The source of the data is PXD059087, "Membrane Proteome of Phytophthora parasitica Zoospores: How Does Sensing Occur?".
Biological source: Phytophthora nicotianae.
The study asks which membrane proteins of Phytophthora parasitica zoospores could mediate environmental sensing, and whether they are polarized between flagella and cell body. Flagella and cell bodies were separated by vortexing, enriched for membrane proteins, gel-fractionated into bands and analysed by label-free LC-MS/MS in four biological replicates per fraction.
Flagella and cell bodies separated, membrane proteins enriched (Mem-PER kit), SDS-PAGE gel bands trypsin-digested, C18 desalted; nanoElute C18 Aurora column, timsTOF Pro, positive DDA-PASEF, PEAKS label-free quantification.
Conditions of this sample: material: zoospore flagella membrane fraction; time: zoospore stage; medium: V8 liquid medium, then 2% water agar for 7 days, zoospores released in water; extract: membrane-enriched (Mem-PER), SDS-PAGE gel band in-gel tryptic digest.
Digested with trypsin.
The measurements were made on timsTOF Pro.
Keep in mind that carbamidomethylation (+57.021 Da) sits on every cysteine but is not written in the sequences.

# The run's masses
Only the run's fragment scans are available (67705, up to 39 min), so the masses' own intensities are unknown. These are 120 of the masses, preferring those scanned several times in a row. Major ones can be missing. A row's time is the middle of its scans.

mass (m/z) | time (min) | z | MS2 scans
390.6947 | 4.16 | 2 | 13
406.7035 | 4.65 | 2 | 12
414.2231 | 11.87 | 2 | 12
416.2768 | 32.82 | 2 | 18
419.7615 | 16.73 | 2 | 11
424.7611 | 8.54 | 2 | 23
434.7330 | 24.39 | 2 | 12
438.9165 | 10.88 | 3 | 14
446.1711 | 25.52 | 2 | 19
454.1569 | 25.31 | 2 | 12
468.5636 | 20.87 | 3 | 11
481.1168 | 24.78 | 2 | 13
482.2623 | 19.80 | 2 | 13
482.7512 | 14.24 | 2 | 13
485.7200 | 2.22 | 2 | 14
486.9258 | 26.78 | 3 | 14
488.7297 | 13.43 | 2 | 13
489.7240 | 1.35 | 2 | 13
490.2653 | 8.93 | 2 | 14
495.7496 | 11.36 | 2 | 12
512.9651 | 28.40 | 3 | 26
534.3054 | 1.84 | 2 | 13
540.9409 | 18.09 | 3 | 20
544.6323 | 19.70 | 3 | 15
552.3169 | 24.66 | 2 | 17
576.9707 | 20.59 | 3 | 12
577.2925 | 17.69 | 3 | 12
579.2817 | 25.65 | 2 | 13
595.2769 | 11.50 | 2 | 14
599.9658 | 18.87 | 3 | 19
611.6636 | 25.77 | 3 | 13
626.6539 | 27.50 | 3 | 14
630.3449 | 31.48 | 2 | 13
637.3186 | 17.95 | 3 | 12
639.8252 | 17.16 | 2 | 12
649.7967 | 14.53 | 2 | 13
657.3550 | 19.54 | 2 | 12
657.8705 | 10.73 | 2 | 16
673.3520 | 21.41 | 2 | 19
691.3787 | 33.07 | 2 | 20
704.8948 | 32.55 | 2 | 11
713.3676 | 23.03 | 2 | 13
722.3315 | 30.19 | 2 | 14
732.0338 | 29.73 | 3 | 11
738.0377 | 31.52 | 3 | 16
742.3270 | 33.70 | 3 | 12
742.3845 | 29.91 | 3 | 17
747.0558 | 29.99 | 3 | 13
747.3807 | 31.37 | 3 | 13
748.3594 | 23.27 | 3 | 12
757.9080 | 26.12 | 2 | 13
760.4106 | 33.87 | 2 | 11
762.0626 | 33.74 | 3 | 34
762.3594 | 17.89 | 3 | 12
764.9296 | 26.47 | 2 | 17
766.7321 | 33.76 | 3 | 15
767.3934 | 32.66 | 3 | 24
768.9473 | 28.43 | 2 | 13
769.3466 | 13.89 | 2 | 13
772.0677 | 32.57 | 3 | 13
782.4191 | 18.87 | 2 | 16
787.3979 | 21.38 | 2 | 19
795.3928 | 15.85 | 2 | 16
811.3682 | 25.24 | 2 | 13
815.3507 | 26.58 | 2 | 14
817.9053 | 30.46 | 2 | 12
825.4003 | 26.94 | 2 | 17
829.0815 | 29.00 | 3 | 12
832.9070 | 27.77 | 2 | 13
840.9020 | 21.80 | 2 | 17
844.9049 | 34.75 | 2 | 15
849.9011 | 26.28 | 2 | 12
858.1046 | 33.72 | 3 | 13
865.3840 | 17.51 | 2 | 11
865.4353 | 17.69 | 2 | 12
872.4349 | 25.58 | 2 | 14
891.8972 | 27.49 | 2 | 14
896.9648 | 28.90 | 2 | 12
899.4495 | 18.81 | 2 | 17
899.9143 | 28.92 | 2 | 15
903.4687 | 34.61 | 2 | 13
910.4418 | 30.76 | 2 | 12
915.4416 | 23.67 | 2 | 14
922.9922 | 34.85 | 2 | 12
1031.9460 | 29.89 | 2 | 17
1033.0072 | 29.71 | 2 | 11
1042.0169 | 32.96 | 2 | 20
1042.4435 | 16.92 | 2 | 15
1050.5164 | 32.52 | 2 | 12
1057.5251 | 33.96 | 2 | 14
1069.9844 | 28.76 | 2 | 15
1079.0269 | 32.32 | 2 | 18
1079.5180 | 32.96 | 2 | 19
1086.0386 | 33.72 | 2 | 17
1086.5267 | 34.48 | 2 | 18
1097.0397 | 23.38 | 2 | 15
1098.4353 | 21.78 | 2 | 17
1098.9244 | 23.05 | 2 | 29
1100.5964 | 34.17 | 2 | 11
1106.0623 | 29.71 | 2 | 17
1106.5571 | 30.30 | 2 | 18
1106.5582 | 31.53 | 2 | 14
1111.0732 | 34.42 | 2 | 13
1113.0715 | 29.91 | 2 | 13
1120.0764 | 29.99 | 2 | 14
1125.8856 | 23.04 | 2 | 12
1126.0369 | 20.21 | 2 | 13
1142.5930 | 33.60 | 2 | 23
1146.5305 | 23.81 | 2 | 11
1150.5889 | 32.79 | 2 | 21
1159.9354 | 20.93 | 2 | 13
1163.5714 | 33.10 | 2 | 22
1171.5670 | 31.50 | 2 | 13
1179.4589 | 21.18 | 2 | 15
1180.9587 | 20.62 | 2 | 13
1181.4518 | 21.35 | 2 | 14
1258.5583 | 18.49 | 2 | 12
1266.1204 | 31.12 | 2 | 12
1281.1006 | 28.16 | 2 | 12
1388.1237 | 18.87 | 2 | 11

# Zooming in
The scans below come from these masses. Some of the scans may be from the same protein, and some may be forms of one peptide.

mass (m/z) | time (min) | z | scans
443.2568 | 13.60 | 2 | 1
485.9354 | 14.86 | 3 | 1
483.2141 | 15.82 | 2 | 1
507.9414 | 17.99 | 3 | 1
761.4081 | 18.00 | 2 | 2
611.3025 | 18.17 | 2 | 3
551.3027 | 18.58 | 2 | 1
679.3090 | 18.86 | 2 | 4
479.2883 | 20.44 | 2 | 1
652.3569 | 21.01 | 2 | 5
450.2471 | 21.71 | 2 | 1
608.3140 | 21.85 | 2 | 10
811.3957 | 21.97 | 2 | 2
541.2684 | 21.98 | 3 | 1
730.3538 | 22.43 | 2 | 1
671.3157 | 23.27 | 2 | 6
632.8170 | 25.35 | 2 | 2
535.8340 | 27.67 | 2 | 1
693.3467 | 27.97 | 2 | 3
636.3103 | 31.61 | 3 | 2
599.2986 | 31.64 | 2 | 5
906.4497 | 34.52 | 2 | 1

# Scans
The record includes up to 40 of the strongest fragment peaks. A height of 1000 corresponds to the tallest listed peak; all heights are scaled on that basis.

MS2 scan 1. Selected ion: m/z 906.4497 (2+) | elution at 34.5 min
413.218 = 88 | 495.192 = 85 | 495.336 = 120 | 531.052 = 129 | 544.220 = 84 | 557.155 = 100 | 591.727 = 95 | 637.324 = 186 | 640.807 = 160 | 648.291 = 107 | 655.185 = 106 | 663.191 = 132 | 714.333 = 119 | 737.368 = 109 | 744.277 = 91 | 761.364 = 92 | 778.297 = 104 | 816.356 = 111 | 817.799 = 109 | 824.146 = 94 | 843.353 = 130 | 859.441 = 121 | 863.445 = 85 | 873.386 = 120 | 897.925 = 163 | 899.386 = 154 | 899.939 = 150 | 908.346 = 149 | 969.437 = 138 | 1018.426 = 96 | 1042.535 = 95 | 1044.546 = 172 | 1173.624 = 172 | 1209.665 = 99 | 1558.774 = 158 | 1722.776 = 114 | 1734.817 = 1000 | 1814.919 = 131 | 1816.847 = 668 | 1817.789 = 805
Top candidate: unknown

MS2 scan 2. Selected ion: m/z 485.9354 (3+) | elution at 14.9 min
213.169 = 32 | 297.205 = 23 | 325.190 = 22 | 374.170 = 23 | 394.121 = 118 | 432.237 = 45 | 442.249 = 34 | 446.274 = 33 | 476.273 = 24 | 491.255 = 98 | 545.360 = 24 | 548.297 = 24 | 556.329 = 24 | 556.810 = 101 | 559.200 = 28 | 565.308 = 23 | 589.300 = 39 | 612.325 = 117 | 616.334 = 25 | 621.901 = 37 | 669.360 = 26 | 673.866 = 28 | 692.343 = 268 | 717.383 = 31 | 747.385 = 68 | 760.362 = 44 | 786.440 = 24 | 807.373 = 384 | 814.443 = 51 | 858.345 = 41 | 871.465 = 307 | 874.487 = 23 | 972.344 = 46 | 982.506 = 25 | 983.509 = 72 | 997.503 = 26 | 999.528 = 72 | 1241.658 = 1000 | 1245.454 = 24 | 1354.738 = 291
Top candidate: TLEIQGPKDEVAR
Conf.: very high, 99%
From: Echinoderm microtubule-associated protein (AM587_10002927, A0A0W8CAK5)
Annotation: 491.255 = y9-H2O++, 548.297 = y10-NH3++, 556.810 = y10++, 589.300 = y5, 612.325 = y11-H2O++, 669.360 = y12-NH3++, 717.383 = y6, 814.443 = y7, 871.465 = y8, 999.528 = y9, 1241.658 = y11, 1354.738 = y12

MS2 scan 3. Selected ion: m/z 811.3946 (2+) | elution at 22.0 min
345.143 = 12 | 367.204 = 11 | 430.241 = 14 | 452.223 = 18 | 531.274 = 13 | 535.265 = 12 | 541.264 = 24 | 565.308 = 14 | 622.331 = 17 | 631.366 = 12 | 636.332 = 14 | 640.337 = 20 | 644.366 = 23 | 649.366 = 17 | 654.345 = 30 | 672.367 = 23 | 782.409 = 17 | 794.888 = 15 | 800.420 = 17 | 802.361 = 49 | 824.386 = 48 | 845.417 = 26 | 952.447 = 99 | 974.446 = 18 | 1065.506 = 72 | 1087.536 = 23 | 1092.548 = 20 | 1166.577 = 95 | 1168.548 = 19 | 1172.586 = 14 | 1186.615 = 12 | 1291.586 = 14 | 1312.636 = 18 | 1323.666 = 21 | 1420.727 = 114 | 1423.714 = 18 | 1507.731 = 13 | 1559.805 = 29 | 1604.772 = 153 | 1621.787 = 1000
Top candidate: NSPHVLESIDYGYK
Conf.: high, 90%
From: Echinoderm microtubule-associated protein (AM587_10002927, A0A0W8CAK5)
Annotation: 367.204 = y3, 535.265 = b5, 845.417 = y7, 974.446 = y8, 1087.536 = y9, 1092.548 = b10, 1186.615 = y10, 1312.636 = b12, 1323.666 = y11, 1420.727 = y12, 1507.731 = y13

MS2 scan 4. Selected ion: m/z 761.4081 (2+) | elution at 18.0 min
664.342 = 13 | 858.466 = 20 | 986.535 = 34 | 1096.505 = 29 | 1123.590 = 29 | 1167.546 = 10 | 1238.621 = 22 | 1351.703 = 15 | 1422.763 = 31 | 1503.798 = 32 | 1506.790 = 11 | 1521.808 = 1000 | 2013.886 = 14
Top candidate: VAIDHQEDVQVLR
Conf.: high, 90%
From: Echinoderm microtubule-associated protein (AM587_10002927, A0A0W8CAK5)
Annotation: 664.342 = b6, 858.466 = y7, 986.535 = y8, 1123.590 = y9, 1238.621 = y10, 1351.703 = y11, 1521.808 = prec

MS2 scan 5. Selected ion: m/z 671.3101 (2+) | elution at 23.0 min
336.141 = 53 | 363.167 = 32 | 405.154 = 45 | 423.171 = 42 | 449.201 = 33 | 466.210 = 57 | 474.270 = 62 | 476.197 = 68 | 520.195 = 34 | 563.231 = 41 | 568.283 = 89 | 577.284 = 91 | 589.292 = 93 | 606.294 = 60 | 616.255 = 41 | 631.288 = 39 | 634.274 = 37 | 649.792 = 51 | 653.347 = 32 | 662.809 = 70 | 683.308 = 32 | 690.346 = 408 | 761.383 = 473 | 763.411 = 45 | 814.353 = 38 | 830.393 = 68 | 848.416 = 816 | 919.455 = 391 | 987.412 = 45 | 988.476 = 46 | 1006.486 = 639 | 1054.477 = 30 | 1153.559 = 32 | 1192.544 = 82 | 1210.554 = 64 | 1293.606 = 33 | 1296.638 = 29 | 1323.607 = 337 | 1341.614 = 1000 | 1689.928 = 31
Top candidate: MGFSASATDAIDR
Conf.: very high, 99%
From: Phosphatidylinositol-3,4,5-trisphosphate 3-phosphatase (L914_18771, W2FW85)
Annotation: 336.141 = b3, 363.167 = internal-GFSA, 423.171 = b4, 474.270 = y4, 476.197 = b5-H2O, 563.231 = b6-H2O, 568.283 = y11-H2O++, 577.284 = y11++, 589.292 = y5, 634.274 = b7-H2O, 662.809 = prec-NH3++, 690.346 = y6, 761.383 = y7, 830.393 = y8-H2O, 848.416 = y8, 919.455 = y9, 988.476 = y10-H2O, 1006.486 = y10, 1153.559 = y11, 1341.614 = prec

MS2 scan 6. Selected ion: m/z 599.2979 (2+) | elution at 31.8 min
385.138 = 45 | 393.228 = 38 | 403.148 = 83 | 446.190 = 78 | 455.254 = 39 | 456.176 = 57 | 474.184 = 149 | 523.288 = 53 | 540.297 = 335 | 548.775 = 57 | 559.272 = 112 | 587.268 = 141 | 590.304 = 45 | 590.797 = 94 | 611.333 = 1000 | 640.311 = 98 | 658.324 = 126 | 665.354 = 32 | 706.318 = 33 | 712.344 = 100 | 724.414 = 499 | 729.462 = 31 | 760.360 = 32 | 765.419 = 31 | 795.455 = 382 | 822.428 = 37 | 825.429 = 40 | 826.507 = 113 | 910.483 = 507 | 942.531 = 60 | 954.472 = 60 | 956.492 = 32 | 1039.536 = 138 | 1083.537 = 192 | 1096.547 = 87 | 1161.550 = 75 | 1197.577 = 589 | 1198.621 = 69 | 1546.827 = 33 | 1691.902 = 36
Top candidate: TGEDAIAFFAR
Conf.: very high, 99%
From: AAA+ ATPase domain-containing protein (L915_11670, W2GJ60)
Annotation: 385.138 = b4-H2O, 393.228 = y3, 403.148 = b4, 446.190 = a5, 456.176 = b5-H2O, 474.184 = b5, 540.297 = y4, 548.775 = y10++, 559.272 = a6, 587.268 = b6, 590.304 = prec-H2O++, 590.797 = prec-NH3++, 611.333 = y5, 724.414 = y6, 795.455 = y7, 910.483 = y8, 1039.536 = y9, 1096.547 = y10

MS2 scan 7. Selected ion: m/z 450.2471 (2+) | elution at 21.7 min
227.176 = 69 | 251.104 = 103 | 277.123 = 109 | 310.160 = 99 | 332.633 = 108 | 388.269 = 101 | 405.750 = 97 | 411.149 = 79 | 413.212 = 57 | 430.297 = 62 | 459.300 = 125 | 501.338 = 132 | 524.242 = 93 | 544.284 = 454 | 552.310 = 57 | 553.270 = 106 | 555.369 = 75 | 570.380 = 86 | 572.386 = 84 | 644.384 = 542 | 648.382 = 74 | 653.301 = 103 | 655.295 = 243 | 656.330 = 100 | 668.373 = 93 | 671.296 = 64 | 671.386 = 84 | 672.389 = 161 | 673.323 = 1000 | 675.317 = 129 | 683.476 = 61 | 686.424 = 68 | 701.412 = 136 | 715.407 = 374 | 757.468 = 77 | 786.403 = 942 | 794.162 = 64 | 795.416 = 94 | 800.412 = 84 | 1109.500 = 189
Top candidate: LIEFYSK
Conf.: low, 40%
Next best: ILEFYSK - low, 40%
From: Presenilin (L914_14144, W2GC38)
Annotation (best match): 227.176 = b2, 544.284 = y4, 673.323 = y5, 786.403 = y6

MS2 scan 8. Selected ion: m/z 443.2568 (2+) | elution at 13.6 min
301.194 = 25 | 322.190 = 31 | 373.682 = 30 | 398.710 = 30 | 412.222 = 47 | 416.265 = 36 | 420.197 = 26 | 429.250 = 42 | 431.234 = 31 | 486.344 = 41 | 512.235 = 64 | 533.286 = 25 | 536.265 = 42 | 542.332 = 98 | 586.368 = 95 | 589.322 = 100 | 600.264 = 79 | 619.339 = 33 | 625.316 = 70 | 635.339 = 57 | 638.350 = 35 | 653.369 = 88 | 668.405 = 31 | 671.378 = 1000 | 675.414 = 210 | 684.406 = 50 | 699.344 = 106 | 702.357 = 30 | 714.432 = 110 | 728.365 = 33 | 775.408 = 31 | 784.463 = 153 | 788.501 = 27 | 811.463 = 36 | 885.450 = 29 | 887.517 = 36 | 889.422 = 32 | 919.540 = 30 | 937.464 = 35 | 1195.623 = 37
Against scan 2, the neutral mass is about 570.29 Da lighter. Shifted by that mass: scan 2's y9 to 429.250 (y4 here), y11 to 671.378 (y6 here), y12 to 784.463 (y7 here).
Top candidate: TLEIQGPK
Conf.: high, 90%
From: Echinoderm microtubule-associated protein (AM587_10002927, A0A0W8CAK5)
Annotation: 412.222 = y4-NH3, 429.250 = y4, 542.332 = y5, 625.316 = b6-NH3, 653.369 = y6-H2O, 671.378 = y6, 784.463 = y7

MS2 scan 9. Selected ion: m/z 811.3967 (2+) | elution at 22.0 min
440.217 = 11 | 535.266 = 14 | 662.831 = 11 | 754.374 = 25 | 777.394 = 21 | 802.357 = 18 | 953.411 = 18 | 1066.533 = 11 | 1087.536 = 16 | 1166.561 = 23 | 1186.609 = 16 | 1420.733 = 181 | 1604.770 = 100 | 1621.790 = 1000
The same precursor as scan 3 and at about the same time. Shared peaks include that scan's b5, y9, y10 and y12.
Top candidate: NSPHVLESIDYGYK
Conf.: high, 90%
From: Echinoderm microtubule-associated protein (AM587_10002927, A0A0W8CAK5)
Annotation: 535.266 = b5, 754.374 = y13++, 777.394 = b7, 1087.536 = y9, 1186.609 = y10, 1420.733 = y12, 1621.790 = prec

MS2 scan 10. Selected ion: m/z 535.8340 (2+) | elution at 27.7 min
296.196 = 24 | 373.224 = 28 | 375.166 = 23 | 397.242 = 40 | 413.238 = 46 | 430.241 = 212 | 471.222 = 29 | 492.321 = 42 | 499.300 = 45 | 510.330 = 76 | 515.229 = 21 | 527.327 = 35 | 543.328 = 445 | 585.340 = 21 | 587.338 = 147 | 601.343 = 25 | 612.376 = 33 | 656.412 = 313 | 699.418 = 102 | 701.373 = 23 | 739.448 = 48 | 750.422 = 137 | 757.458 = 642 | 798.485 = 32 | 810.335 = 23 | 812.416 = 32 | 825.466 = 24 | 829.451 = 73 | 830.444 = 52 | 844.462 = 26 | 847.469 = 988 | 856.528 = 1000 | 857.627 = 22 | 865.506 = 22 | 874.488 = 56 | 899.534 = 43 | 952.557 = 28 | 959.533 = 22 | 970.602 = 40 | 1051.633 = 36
Top candidate: TIVTLIGPTR
Conf.: very high, 99%
From: Calcium-activated potassium channel subunit alpha-1 (AM587_10010010, A0A0W8C7S9)
Annotation: 296.196 = b3-H2O, 373.224 = y3, 397.242 = b4-H2O, 430.241 = y4, 510.330 = b5-H2O, 527.327 = prec-NH3++, 543.328 = y5, 656.412 = y6, 739.448 = y7-H2O, 757.458 = y7, 856.528 = y8

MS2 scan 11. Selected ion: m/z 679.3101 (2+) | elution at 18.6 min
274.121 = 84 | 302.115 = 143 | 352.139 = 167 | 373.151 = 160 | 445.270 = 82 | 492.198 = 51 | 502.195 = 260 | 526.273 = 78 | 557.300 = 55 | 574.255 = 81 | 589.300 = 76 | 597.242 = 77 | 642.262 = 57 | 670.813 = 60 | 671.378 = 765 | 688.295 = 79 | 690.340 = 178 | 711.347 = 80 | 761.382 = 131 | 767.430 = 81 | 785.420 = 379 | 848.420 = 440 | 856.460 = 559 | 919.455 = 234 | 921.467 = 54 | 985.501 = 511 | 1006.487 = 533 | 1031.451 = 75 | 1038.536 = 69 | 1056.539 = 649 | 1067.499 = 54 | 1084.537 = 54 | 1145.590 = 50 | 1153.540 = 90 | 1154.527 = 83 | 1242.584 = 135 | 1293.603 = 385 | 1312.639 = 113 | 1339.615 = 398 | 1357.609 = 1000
Compared with scan 5, the neutral mass is about 16.00 Da heavier. Recurring here: scan 5's y5, y6, y7, y8, y9, y10 and y11. Moved by the same mass: scan 5's b3 to 352.139.
Top candidate: M(ox)GFSASATDAIDR
Conf.: very high, 99%
From: Phosphatidylinositol-3,4,5-trisphosphate 3-phosphatase (L914_18771, W2FW85)
Annotation: 352.139 = b3, 492.198 = b5-H2O, 589.300 = y5, 597.242 = b6, 690.340 = y6, 761.382 = y7, 848.420 = y8, 919.455 = y9, 1006.487 = y10, 1153.540 = y11, 1357.609 = prec

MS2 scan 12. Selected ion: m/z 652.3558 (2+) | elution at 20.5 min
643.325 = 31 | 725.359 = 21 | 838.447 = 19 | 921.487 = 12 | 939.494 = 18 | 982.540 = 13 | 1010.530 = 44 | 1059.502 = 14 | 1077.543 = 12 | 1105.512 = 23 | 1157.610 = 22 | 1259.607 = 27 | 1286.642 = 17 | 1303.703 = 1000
Top candidate: RPEGDLGITAFK
Conf.: high, 90%
From: Echinoderm microtubule-associated protein (AM587_10002927, A0A0W8CAK5)
Annotation: 725.359 = b7, 838.447 = b8, 939.494 = b9, 982.540 = a10, 1010.530 = b10, 1157.610 = b11, 1303.703 = prec

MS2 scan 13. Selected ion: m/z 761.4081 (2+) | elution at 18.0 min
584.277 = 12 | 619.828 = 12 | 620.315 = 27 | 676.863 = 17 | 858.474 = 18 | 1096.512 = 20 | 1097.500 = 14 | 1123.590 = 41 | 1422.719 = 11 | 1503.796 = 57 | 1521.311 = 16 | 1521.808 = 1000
Top candidate: VAIDHQEDVQVLR
Conf.: high, 90%
From: Echinoderm microtubule-associated protein (AM587_10002927, A0A0W8CAK5)
Annotation: 858.474 = y7, 1123.590 = y9, 1422.719 = y12, 1521.808 = prec

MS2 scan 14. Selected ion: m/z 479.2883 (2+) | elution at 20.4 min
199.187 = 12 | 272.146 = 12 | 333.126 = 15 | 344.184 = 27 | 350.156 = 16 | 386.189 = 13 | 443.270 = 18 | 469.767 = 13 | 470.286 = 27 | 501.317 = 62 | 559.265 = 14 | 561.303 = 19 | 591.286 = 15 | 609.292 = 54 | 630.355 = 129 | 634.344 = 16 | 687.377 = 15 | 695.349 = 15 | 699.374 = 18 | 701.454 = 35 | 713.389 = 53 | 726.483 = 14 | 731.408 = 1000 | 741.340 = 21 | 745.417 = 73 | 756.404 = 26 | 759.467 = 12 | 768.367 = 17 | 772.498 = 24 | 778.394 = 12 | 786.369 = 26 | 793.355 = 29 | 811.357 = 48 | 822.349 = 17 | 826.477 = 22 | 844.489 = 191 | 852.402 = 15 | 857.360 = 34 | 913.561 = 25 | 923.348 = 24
Top candidate: IITELVNR
Conf.: high, 85%
From: Calcium-activated potassium channel subunit alpha-1 (AM587_10010010, A0A0W8C7S9)
Annotation: 344.184 = internal-ITE, 470.286 = prec-H2O++, 501.317 = y4, 630.355 = y5, 713.389 = y6-H2O, 731.408 = y6, 826.477 = y7-H2O, 844.489 = y7

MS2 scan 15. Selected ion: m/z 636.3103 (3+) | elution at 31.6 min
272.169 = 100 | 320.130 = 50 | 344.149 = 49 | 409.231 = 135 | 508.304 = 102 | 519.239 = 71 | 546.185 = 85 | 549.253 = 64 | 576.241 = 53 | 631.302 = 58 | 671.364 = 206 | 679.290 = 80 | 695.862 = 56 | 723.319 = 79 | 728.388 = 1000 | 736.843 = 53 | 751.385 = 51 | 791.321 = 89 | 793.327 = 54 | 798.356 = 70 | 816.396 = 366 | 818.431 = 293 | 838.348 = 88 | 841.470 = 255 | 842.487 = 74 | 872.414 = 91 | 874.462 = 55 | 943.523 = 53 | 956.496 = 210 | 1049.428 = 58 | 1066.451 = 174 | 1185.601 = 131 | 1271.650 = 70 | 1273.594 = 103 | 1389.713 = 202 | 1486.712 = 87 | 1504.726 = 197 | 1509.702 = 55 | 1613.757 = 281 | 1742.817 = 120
Top candidate: FQQDGFDLDLGYVHPR
Conf.: very high, 99%
From: Phosphatidylinositol-3,4,5-trisphosphate 3-phosphatase (L914_18771, W2FW85)
Annotation: 272.169 = y2, 344.149 = internal-DLD, 409.231 = y3, 508.304 = y4, 576.241 = b5, 671.364 = y5, 723.319 = b6, 728.388 = y6, 816.396 = y14++, 838.348 = b7, 841.470 = y7, 956.496 = y8, 1049.428 = b9-NH3, 1066.451 = b9, 1486.712 = y13-NH3, 1613.757 = y14-H2O, 1742.817 = y15-NH3

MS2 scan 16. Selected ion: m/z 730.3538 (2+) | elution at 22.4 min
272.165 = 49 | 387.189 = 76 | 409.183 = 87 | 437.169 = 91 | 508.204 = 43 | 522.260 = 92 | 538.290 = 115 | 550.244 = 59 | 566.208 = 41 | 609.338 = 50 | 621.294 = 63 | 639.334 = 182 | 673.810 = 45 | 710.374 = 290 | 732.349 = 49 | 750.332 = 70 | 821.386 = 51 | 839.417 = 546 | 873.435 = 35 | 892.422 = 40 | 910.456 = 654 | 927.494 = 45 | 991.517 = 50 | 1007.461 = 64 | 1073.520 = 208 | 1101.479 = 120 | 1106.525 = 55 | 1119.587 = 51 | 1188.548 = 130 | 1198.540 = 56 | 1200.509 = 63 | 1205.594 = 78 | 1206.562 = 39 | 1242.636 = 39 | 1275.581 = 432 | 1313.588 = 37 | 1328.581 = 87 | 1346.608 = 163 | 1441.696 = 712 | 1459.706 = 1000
Top candidate: IASDYAEATEYVK
Conf.: very high, 99%
From: AAA+ ATPase domain-containing protein (L915_11670, W2GJ60)
Annotation: 272.165 = b3, 387.189 = b4, 437.169 = internal-ASDY, 538.290 = y4, 621.294 = b6, 639.334 = y5, 673.810 = y12++, 710.374 = y6, 750.332 = b7, 839.417 = y7, 910.456 = y8, 1073.520 = y9, 1188.548 = y10, 1275.581 = y11, 1313.588 = b12, 1346.608 = y12, 1459.706 = prec

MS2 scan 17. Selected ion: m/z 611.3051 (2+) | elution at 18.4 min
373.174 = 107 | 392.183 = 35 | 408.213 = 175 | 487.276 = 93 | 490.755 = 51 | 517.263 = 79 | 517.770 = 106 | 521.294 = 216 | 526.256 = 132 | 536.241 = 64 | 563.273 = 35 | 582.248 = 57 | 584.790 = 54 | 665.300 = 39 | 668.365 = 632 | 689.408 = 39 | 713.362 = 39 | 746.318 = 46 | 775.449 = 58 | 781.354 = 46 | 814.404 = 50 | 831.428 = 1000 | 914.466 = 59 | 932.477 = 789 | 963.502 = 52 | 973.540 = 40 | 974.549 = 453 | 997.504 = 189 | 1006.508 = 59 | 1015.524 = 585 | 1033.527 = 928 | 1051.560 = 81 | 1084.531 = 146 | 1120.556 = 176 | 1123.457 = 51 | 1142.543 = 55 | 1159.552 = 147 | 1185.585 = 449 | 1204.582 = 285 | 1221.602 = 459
Top candidate: TSTTYFLSSSK
Conf.: very high, 99%
From: Echinoderm microtubule-associated protein (AM587_10002927, A0A0W8CAK5)
Annotation: 373.174 = b4-H2O, 408.213 = y4, 517.263 = y9++, 521.294 = y5, 536.241 = b5-H2O, 668.365 = y6, 814.404 = b7, 831.428 = y7, 914.466 = y8-H2O, 932.477 = y8, 1015.524 = y9-H2O, 1033.527 = y9, 1120.556 = y10, 1221.602 = prec

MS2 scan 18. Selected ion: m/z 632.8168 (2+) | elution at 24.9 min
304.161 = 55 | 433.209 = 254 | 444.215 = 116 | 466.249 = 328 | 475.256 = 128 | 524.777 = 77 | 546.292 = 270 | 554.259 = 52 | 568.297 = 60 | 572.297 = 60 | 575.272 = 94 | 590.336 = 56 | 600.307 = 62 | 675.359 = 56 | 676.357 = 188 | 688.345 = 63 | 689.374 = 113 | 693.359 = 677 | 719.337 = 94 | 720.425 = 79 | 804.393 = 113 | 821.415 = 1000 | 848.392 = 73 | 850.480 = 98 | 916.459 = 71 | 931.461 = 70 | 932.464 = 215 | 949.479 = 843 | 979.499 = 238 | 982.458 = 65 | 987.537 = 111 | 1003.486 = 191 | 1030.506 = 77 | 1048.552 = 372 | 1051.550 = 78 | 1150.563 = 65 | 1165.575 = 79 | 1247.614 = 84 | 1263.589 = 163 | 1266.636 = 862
Top candidate: SEVQQFLEER
Conf.: very high, 99%
From: Phosphatidylinositol-3,4,5-trisphosphate 3-phosphatase (L914_18771, W2FW85)
Annotation: 304.161 = y2, 433.209 = y3, 444.215 = b4, 524.777 = y8++, 546.292 = y4, 554.259 = b5-H2O, 675.359 = y5-H2O, 693.359 = y5, 719.337 = b6, 804.393 = y6-NH3, 821.415 = y6, 931.461 = y7-H2O, 932.464 = y7-NH3, 949.479 = y7, 1048.552 = y8

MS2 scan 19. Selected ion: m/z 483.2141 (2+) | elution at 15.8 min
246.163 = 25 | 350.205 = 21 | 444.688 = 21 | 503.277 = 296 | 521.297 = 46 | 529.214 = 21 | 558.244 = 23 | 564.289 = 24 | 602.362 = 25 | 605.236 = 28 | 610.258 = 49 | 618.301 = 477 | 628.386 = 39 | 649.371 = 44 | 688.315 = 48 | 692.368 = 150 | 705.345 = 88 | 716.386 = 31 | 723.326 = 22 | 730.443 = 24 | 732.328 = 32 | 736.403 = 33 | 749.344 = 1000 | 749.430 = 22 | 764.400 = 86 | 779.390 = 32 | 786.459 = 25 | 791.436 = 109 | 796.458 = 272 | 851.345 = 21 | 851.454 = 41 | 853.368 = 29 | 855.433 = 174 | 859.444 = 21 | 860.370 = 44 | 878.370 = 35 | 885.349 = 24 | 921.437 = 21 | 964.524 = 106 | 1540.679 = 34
Top candidate: SEMDWAAR
Conf.: very high, 99%
From: Phosphatidylinositol-3,4,5-trisphosphate 3-phosphatase (L914_18771, W2FW85)
Annotation: 503.277 = y4, 618.301 = y5, 732.328 = y6-NH3, 749.344 = y6, 860.370 = y7-H2O, 878.370 = y7

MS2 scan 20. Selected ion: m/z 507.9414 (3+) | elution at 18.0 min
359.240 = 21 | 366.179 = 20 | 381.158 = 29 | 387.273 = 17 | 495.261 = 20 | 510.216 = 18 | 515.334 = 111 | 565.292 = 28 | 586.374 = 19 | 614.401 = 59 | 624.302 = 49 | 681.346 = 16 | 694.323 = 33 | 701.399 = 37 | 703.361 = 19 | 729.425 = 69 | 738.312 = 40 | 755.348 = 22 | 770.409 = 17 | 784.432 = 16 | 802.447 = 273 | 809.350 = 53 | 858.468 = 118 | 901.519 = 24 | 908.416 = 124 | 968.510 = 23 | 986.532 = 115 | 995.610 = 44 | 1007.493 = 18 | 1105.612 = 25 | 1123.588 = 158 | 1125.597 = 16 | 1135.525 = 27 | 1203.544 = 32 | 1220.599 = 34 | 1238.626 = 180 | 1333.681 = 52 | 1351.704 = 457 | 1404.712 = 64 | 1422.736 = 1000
The same neutral mass as scan 4, at another charge and at about the same time. Recurring here: scan 4's y7, y8, y9, y10 and y11.
Top candidate: VAIDHQEDVQVLR
Conf.: very high, 99%
From: Echinoderm microtubule-associated protein (AM587_10002927, A0A0W8CAK5)
Annotation: 366.179 = internal-IDH, 387.273 = y3, 515.334 = y4, 614.401 = y5, 703.361 = y12-NH3++, 729.425 = y6, 858.468 = y7, 908.416 = b8, 968.510 = y8-H2O, 986.532 = y8, 1007.493 = b9, 1123.588 = y9, 1135.525 = b10, 1220.599 = y10-H2O, 1238.626 = y10, 1333.681 = y11-H2O, 1351.704 = y11, 1404.712 = y12-H2O, 1422.736 = y12

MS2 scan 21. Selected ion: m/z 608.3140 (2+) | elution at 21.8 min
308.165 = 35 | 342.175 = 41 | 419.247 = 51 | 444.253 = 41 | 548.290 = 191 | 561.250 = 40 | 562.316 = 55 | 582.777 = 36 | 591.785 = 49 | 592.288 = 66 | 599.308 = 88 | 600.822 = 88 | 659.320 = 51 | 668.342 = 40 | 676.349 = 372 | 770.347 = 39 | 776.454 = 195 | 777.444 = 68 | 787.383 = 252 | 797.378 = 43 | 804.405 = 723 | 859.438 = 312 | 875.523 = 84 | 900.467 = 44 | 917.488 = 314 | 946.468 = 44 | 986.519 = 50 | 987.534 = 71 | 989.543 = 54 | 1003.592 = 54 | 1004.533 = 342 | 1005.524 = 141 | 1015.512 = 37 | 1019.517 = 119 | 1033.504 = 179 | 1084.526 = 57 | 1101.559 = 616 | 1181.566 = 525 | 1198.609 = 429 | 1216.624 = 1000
Top candidate: ILSDSHGSRSR via the M+1 peak
Conf.: very low, 35%
From: Calcium-activated potassium channel subunit alpha-1 (AM587_10010010, A0A0W8C7S9), if the peptide is right
Annotation: 562.316 = y5, 599.308 = prec-NH3++, 797.378 = b8, 1084.526 = y10-NH3, 1101.559 = y10

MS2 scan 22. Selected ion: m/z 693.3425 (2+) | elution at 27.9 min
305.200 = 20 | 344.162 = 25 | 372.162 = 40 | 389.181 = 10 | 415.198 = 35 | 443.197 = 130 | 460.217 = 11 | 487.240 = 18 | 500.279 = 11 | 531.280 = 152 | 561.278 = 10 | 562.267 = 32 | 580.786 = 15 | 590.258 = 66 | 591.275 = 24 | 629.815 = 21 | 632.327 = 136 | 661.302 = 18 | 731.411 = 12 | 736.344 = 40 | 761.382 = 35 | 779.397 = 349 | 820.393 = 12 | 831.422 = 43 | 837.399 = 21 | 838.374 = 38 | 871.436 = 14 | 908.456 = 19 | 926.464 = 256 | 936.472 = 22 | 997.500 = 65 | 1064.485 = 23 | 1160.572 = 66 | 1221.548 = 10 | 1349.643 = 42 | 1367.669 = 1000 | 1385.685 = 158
Top candidate: QPYAFFTPEGTK
Conf.: very high, 99%
From: Echinoderm microtubule-associated protein (AM587_10002927, A0A0W8CAK5)
Annotation: 372.162 = b3-NH3, 389.181 = b3, 443.197 = b4-NH3, 460.217 = b4, 531.280 = y5, 580.786 = y10++, 590.258 = b5-NH3, 632.327 = y6, 736.344 = b6-H2O, 761.382 = y7-H2O, 779.397 = y7, 837.399 = b7-H2O, 838.374 = b7-NH3, 908.456 = y8-H2O, 926.464 = y8, 997.500 = y9, 1064.485 = b9-NH3, 1160.572 = y10, 1221.548 = b11-H2O, 1385.685 = prec

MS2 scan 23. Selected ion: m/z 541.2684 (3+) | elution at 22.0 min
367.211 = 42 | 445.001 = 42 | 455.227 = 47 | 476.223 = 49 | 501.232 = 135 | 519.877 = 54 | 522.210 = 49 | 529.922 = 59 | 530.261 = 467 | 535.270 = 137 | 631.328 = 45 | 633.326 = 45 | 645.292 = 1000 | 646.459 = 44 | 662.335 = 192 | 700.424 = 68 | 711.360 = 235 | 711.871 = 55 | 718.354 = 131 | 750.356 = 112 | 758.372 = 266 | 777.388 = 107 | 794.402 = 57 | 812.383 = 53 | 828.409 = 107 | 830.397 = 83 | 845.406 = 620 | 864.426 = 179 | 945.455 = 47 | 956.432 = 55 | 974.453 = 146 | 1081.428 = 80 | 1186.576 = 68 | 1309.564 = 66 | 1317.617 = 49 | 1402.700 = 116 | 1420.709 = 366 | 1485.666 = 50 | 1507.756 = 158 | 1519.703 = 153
Same neutral mass as scan 9, at another charge and at about the same time. Recurring here: scan 9's b5, b7 and y12.
Top candidate: NSPHVLESIDYGYK
Conf.: very high, 99%
From: Echinoderm microtubule-associated protein (AM587_10002927, A0A0W8CAK5)
Annotation: 530.261 = y4, 535.270 = b5, 631.328 = b6-NH3, 645.292 = y5, 662.335 = y11++, 758.372 = y6, 777.388 = b7, 845.406 = y7, 864.426 = b8, 956.432 = y8-H2O, 974.453 = y8, 1402.700 = y12-H2O, 1420.709 = y12, 1507.756 = y13

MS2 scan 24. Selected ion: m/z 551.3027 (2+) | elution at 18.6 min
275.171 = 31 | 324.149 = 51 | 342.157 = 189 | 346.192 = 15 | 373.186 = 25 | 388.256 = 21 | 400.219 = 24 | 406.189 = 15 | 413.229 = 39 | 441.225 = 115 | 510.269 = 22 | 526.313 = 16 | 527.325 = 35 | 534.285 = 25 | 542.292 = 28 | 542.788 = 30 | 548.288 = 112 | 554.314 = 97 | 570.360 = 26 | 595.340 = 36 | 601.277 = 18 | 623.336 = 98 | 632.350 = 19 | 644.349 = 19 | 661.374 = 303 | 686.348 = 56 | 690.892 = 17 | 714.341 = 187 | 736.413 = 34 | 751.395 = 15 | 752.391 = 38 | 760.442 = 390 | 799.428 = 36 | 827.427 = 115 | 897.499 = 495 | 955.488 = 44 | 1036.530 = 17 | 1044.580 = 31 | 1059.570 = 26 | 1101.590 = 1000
Top candidate: GFHVLCIQK
Conf.: very high, 99%
From: Echinoderm microtubule-associated protein (AM587_10002927, A0A0W8CAK5)
Annotation: 275.171 = y2, 324.149 = b3-H2O, 342.157 = b3, 388.256 = y3, 413.229 = a4, 441.225 = b4, 526.313 = a5, 542.292 = prec-H2O++, 542.788 = prec-NH3++, 548.288 = y4, 554.314 = b5, 644.349 = y5-NH3, 661.374 = y5, 686.348 = a6, 714.341 = b6, 760.442 = y6, 799.428 = a7, 827.427 = b7, 897.499 = y7, 955.488 = b8, 1044.580 = y8, 1101.590 = prec

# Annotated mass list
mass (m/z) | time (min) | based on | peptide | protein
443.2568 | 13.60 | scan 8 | TLEIQGPK | Echinoderm microtubule-associated protein (A0A0W8CAK5)
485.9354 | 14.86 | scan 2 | TLEIQGPKDEVAR | Echinoderm microtubule-associated protein (A0A0W8CAK5)
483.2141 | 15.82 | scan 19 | SEMDWAAR | Phosphatidylinositol-3,4,5-trisphosphate 3-phosphatase (W2FW85)
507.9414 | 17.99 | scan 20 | VAIDHQEDVQVLR | Echinoderm microtubule-associated protein (A0A0W8CAK5)
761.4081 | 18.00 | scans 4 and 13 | VAIDHQEDVQVLR | Echinoderm microtubule-associated protein (A0A0W8CAK5)
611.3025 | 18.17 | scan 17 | TSTTYFLSSSK | Echinoderm microtubule-associated protein (A0A0W8CAK5)
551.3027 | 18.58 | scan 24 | GFHVLCIQK | Echinoderm microtubule-associated protein (A0A0W8CAK5)
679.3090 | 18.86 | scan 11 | M(ox)GFSASATDAIDR | Phosphatidylinositol-3,4,5-trisphosphate 3-phosphatase (W2FW85)
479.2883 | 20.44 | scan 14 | IITELVNR | Calcium-activated potassium channel subunit alpha-1 (A0A0W8C7S9)
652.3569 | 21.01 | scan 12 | RPEGDLGITAFK | Echinoderm microtubule-associated protein (A0A0W8CAK5)
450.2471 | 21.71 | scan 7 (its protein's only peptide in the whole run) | LIEFYSK (I or L uncertain) | Presenilin (W2GC38) (rests on one peptide)
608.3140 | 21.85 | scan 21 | ILSDSHGSRSR via the M+1 peak (only a guess) | Calcium-activated potassium channel subunit alpha-1 (A0A0W8C7S9), if the peptide is right
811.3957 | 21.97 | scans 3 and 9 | NSPHVLESIDYGYK | Echinoderm microtubule-associated protein (A0A0W8CAK5)
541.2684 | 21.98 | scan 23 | NSPHVLESIDYGYK | Echinoderm microtubule-associated protein (A0A0W8CAK5)
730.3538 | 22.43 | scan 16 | IASDYAEATEYVK | AAA+ ATPase domain-containing protein (W2GJ60)
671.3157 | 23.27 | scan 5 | MGFSASATDAIDR | Phosphatidylinositol-3,4,5-trisphosphate 3-phosphatase (W2FW85)
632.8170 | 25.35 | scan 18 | SEVQQFLEER | Phosphatidylinositol-3,4,5-trisphosphate 3-phosphatase (W2FW85)
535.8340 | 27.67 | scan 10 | TIVTLIGPTR | Calcium-activated potassium channel subunit alpha-1 (A0A0W8C7S9)
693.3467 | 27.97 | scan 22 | QPYAFFTPEGTK | Echinoderm microtubule-associated protein (A0A0W8CAK5)
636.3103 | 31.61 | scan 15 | FQQDGFDLDLGYVHPR | Phosphatidylinositol-3,4,5-trisphosphate 3-phosphatase (W2FW85)
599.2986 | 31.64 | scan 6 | TGEDAIAFFAR | AAA+ ATPase domain-containing protein (W2GJ60)
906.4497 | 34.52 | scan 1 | unknown | -

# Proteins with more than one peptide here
- Scans 2, 3, 4, 8, 9, 12, 13, 17, 20, 22, 23 and 24: 8 peptides of Echinoderm microtubule-associated protein (AM587_10002927, A0A0W8CAK5). These scans cover residues 80-100, 125-137, 141-152, 249-259, 276-288 and 309-322 of its 412 residues.
- Scans 5, 11, 15, 18 and 19: 4 peptides of Phosphatidylinositol-3,4,5-trisphosphate 3-phosphatase (L914_18771, W2FW85). These scans cover residues 26-41, 61-70, 154-166 and 325-332 of its 355 residues.
- Scans 6 and 16: 2 peptides of AAA+ ATPase domain-containing protein (L915_11670, W2GJ60). These scans cover residues 207-217 and 581-593 of its 4097 residues.
- Scans 10 and 14: 2 peptides of Calcium-activated potassium channel subunit alpha-1 (AM587_10010010, A0A0W8C7S9). These scans cover residues 1311-1320 and 1324-1331 of its 1561 residues. Scan 21 may belong here too.